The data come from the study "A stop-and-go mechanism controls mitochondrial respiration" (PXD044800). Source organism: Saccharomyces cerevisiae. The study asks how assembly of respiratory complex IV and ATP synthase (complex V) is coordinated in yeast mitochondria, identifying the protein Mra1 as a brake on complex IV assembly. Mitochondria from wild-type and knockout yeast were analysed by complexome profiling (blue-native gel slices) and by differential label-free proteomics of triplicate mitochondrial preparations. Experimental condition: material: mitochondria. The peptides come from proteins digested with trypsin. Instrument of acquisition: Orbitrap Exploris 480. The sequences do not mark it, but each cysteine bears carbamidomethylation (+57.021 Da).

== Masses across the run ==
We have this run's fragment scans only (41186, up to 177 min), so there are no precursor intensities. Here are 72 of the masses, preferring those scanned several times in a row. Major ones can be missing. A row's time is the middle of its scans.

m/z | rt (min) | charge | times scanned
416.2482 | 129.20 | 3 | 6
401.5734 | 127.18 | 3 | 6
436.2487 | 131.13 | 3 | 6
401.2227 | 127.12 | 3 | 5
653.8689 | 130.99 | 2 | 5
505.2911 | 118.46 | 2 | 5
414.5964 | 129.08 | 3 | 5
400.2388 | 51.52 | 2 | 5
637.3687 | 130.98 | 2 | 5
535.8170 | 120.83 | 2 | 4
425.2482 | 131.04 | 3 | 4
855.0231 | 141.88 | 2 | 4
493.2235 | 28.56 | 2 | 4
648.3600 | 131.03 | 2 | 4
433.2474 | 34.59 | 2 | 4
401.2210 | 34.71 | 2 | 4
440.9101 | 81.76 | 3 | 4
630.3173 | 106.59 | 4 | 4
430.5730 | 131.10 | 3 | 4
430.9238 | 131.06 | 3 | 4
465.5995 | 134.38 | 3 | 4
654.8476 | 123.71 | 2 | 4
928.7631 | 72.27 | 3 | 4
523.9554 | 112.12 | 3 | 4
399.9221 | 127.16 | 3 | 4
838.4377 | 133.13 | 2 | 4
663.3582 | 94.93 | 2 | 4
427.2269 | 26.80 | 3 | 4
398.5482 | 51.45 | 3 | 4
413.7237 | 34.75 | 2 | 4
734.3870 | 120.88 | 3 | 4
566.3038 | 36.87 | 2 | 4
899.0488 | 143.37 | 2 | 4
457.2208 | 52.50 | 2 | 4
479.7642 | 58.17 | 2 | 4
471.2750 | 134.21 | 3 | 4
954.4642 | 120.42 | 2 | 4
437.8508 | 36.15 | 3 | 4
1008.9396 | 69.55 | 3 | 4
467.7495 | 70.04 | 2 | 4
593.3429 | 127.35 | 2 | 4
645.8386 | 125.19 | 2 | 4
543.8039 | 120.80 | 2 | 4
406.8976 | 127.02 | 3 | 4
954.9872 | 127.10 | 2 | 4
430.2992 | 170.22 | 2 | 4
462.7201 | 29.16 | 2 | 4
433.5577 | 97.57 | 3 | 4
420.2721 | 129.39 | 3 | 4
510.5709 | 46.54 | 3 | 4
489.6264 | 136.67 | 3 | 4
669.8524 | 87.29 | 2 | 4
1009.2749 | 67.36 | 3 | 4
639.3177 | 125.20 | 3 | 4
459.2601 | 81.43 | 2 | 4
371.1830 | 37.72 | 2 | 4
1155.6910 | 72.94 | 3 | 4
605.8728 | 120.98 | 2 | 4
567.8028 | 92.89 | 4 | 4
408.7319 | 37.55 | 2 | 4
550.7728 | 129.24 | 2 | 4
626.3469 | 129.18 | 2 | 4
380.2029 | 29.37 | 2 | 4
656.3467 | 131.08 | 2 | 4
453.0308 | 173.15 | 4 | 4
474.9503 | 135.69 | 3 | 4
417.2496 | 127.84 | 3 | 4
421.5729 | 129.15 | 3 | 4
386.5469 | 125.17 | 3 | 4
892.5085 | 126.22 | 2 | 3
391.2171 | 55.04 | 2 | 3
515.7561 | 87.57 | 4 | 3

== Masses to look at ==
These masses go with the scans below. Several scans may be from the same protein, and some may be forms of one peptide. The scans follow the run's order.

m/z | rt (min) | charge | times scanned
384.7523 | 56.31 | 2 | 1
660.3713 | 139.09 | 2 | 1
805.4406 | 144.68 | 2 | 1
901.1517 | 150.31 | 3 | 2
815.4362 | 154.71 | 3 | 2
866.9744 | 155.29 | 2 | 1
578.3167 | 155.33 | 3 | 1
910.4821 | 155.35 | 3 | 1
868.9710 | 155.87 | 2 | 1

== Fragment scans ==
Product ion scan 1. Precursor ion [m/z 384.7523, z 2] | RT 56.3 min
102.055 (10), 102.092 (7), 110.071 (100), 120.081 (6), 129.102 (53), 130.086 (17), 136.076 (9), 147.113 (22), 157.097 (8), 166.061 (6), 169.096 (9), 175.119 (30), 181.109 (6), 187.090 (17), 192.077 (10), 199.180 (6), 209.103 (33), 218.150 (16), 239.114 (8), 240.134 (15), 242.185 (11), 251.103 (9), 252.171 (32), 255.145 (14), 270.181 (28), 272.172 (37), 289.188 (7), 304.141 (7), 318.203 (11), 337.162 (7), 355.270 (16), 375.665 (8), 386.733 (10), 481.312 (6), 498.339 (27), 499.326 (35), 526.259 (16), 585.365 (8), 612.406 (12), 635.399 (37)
Labelled peaks: y1 at 147.11 | y2 at 218.15 | y3 at 289.19 | y5 at 499.33 | y6 at 612.41 | b1 at 157.10 | b2 at 270.18 | y1-NH3 at 130.09 | b2-H2O at 252.17 | a1 at 129.10 | a2 at 242.19 | a3 at 355.27 | int PAA at 240.13
Leading candidate: [+27.9949]-KLLPAAK
Estimated confidence: 0.80
Next best: K[+27.9949]LLPAAK [0.10]

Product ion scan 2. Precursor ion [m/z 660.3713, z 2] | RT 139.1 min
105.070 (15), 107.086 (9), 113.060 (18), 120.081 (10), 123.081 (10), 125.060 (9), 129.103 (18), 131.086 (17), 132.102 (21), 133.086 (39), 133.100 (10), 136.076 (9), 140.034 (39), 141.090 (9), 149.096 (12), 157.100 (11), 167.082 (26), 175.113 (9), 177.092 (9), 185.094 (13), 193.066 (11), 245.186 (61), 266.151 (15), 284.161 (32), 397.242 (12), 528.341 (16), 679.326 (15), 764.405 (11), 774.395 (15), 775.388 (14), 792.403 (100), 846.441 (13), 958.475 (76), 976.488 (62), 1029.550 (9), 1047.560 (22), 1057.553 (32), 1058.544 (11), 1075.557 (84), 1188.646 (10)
Labelled peaks: y1 at 132.10 | y2 at 245.19 | y5 at 528.34 | b5 at 679.33 | b6 at 792.40 | b8 at 976.49 | b9 at 1075.56 | b10 at 1188.65 | b6-H2O at 774.40 | b8-H2O at 958.48 | b9-H2O at 1057.55 | a6 at 764.41 | a9 at 1047.56 | int PS-H2O at 167.08 | int PS at 185.09 | int PSV-H2O at 266.15 | int PSV at 284.16 | int LPSV at 397.24 | immonium Y at 136.08
Leading candidate: KYNWSLPSVLL
Estimated confidence: 0.99

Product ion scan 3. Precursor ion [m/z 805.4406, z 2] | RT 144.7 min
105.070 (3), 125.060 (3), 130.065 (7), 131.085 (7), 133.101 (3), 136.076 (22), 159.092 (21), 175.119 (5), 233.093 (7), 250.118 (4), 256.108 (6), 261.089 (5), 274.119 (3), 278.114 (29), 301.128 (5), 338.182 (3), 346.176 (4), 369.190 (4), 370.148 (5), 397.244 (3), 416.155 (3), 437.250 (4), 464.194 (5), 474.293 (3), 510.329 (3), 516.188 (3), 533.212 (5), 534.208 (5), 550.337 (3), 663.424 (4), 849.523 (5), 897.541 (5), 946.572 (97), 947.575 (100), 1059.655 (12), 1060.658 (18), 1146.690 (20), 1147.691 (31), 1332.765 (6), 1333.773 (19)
Labelled peaks: y1 at 175.12 | y2 at 338.18 | y3 at 437.25 | y4 at 550.34 | y5 at 663.42 | y7 at 849.52 | y8 at 946.57 | y9 at 1059.66 | y10 at 1146.69 | y11 at 1332.77 | b2 at 278.11 | b3 at 464.19 | b2-NH3 at 261.09 | b4-H2O at 533.21 | a2 at 250.12 | int WS-H2O at 256.11 | int WS at 274.12 | int NW at 301.13 | int LPSV at 397.24 | int PSVLL at 510.33 | immonium Y at 136.08 | immonium W at 159.09 | y8 13C at 947.58
Leading candidate: YNWSLPSVLLVYR
Estimated confidence: 0.99

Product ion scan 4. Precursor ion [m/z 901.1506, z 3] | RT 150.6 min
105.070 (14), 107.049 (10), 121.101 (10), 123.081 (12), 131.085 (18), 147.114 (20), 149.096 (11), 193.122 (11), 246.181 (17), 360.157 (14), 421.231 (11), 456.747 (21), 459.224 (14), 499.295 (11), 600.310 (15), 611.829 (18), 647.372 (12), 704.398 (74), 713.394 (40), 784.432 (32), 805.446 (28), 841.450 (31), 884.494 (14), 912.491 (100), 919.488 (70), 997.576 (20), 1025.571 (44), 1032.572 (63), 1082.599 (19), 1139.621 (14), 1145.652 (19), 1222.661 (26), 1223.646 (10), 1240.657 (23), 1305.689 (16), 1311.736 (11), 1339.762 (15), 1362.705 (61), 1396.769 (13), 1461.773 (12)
Labelled peaks: y1 at 147.11 | y2 at 246.18 | y6 at 704.40 | y7 at 805.45 | y8 at 919.49 | y9 at 1032.57 | y10 at 1145.65 | y11 at 1305.69 | y12 at 1362.71 | y13 at 1461.77 | y24²⁺ at 1222.66 | b5 at 600.31 | b6 at 713.39 | b7 at 784.43 | b8 at 841.45 | b8²⁺ at 421.23 | b9 at 912.49 | b9²⁺ at 456.75 | b10 at 1025.57 | b11 at 1082.60 | b12 at 1139.62 | b13 at 1240.66 | b15 at 1396.77 | b13-NH3 at 1223.65 | b13-H2O²⁺ at 611.83 | a9 at 884.49 | a10 at 997.58 | int PFD at 360.16 | int PFDV at 459.22
Leading candidate: TRNDLIAGAIGGTVGCLLNTPFDVVK
Estimated confidence: 0.99

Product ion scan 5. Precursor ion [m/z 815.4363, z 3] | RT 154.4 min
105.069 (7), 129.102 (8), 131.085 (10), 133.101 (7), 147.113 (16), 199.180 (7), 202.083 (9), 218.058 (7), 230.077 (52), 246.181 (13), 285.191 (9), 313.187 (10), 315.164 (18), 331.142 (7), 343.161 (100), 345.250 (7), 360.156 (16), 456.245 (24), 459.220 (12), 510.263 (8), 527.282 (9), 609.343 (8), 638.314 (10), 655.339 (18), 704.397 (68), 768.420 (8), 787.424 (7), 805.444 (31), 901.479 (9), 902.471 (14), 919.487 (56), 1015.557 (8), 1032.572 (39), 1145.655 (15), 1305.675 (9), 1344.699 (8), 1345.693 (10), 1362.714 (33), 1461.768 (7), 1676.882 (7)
Against scan 4, this peptide measures about 257.14 Da lighter. The peaks in common include that scan's y6, y7, y8, y9, y10, y11, y12 and y13. Moved by the same mass: that scan's b5 to 343.16 (b3 here), b6 to 456.25 (b4 here), b7 to 527.28 (b5 here), b9 to 655.34 (b7 here), b10 to 768.42 (b8 here).
Labelled peaks: y1 at 147.11 | y2 at 246.18 | y3 at 345.25 | y6 at 704.40 | y7 at 805.44 | y8 at 919.49 | y9 at 1032.57 | y10 at 1145.66 | y11 at 1305.68 | y12 at 1362.71 | y13 at 1461.77 | b2 at 230.08 | b3 at 343.16 | b4 at 456.25 | b5 at 527.28 | b7 at 655.34 | b8 at 768.42 | y1-H2O at 129.10 | y8-H2O at 901.48 | y12-H2O at 1344.70 | y12-NH3 at 1345.69 | b7-NH3 at 638.31 | a2 at 202.08 | a3 at 315.16 | int GC at 218.06 | int IAGA at 313.19 | int GCL at 331.14 | int PFD at 360.16 | int PFDV at 459.22
Leading candidate: NDLIAGAIGGTVGCLLNTPFDVVK
Estimated confidence: 0.99

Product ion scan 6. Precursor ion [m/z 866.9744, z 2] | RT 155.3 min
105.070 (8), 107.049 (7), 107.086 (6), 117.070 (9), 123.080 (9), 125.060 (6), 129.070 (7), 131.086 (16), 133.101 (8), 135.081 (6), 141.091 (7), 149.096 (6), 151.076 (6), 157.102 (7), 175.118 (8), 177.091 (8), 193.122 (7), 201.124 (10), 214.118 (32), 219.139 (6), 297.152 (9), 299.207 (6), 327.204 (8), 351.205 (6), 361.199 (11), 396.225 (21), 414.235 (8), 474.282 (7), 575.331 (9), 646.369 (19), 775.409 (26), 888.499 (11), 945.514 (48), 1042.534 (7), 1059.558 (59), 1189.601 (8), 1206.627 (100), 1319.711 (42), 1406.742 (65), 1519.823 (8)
Labelled peaks: y1 at 175.12 | y2 at 361.20 | y3 at 474.28 | y4 at 575.33 | y5 at 646.37 | y6 at 775.41 | y7 at 888.50 | y8 at 945.51 | y9 at 1059.56 | y10 at 1206.63 | y11 at 1319.71 | y12 at 1406.74 | y13 at 1519.82 | b3 at 214.12 | b4 at 327.20 | b5 at 414.24 | y9-NH3 at 1042.53 | y10-NH3 at 1189.60 | b5-H2O at 396.23 | a4 at 299.21 | int LS at 201.12
Leading candidate: GGVLSLFNGLEATIWR
Estimated confidence: 0.99

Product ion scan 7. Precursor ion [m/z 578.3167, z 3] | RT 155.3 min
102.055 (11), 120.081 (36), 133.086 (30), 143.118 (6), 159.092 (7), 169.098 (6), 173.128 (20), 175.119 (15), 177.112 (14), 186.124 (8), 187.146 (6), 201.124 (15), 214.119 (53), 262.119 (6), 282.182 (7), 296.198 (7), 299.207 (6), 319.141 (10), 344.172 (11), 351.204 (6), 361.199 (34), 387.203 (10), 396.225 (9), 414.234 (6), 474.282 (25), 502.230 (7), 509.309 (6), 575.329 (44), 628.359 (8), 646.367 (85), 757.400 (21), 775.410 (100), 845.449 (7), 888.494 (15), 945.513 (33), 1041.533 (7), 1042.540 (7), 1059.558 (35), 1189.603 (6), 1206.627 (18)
The same neutral mass as scan 6, in a different charge state and at about the same time. Recurring here: that scan's y3, y4, y5, y6, y7, y8, y9 and y10.
Labelled peaks: y1 at 175.12 | y2 at 361.20 | y3 at 474.28 | y4 at 575.33 | y5 at 646.37 | y6 at 775.41 | y7 at 888.49 | y8 at 945.51 | y9 at 1059.56 | y10 at 1206.63 | b3 at 214.12 | b5 at 414.23 | b9 at 845.45 | y2-NH3 at 344.17 | y5-H2O at 628.36 | y6-H2O at 757.40 | y9-NH3 at 1042.54 | y10-NH3 at 1189.60 | b5-H2O at 396.23 | b6-H2O at 509.31 | a3 at 186.12 | int LS-CO at 173.13 | int LS at 201.12 | int FN at 262.12 | int FNG at 319.14 | immonium E at 102.06 | immonium F at 120.08 | immonium W at 159.09
Leading candidate: GGVLSLFNGLEATIWR
Estimated confidence: 0.99

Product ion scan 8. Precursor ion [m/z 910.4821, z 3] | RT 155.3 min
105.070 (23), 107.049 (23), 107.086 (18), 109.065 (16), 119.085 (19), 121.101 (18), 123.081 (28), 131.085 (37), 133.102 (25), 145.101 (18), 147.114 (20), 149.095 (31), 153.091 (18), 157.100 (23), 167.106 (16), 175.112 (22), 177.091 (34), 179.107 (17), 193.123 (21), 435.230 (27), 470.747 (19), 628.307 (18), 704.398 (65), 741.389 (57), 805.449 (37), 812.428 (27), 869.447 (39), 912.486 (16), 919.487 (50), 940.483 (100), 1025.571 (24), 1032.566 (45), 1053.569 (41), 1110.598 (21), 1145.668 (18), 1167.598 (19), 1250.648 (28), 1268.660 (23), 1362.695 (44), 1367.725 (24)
Relative to scan 4, the neutral mass is about 27.99 Da heavier. The peaks in common include that scan's y1, y6, y7, y8, y9, y10 and y12. Shifted by that mass, divided by the ion's charge: scan 4's b5 to 628.31, b6 to 741.39, b7 to 812.43, b8 to 869.45, b8²⁺ to 435.23.
Labelled peaks: y1 at 147.11 | y6 at 704.40 | y7 at 805.45 | y8 at 919.49 | y9 at 1032.57 | y10 at 1145.67 | y12 at 1362.70 | b5 at 628.31 | b6 at 741.39 | b7 at 812.43 | b8 at 869.45 | b8²⁺ at 435.23 | b9 at 940.48 | b9²⁺ at 470.75 | b10 at 1053.57 | b11 at 1110.60 | b12 at 1167.60 | b13 at 1268.66 | b14 at 1367.73 | b13-H2O at 1250.65 | a9 at 912.49 | a10 at 1025.57
Leading candidate: [+27.9949]-TRNDLIAGAIGGTVGCLLNTPFDVVK
Estimated confidence: 0.50
Next best: T[+27.9949]RNDLIAGAIGGTVGCLLNTPFDVVK [0.15]

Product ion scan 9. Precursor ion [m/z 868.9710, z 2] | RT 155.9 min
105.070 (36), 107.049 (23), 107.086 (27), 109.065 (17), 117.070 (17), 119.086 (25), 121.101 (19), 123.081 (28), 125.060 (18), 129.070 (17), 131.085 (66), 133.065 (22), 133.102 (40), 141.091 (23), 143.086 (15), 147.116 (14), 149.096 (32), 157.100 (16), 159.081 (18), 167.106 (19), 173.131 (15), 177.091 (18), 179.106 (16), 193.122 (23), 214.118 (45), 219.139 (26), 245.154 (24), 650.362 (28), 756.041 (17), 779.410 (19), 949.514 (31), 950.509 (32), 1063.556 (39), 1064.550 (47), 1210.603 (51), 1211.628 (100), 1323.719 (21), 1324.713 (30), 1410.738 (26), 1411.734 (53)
Relative to scan 6, the neutral mass is about 3.99 Da heavier. Shared peaks include scan 6's b3. Moved by the same mass: scan 6's y5 to 650.36, y6 to 779.41, y8 to 949.51, y9 to 1063.56, y10 to 1210.60.
Labelled peaks: y5 at 650.36 | y6 at 779.41 | y8 at 949.51 | y9 at 1063.56 | y10 at 1210.60 | y11 at 1323.72 | y12 at 1410.74 | b3 at 214.12 | y8 13C at 950.51 | y9 13C at 1064.55 | y11 13C at 1324.71
Leading candidate: GGVLSLFNGLEATIW[+3.9949]R
Estimated confidence: 0.85

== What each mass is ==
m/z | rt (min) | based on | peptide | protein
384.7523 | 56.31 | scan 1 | [+27.9949]-KLLPAAK (site uncertain) | ODC1
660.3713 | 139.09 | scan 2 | KYNWSLPSVLL | ODC1
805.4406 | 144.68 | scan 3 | YNWSLPSVLLVYR | ODC1
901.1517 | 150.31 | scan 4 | TRNDLIAGAIGGTVGCLLNTPFDVVK | ODC1
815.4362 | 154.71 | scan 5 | NDLIAGAIGGTVGCLLNTPFDVVK | ODC1
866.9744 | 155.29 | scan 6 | GGVLSLFNGLEATIWR | ODC1
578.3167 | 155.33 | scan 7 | GGVLSLFNGLEATIWR | ODC1
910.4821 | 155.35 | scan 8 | [+27.9949]-TRNDLIAGAIGGTVGCLLNTPFDVVK (uncertain) | ODC1, if the peptide is right
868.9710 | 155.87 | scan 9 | GGVLSLFNGLEATIW[+3.9949]R | ODC1

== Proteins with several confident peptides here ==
- Scans 1, 2, 3, 4, 5, 6, 7 and 9: 6 peptides of Mitochondrial 2-oxodicarboxylate carrier 1 (ODC1, Q03028). These scans cover residues 171-186, 203-209, 215-240 and 252-265 of its 310 residues. Scan 8 may belong here too.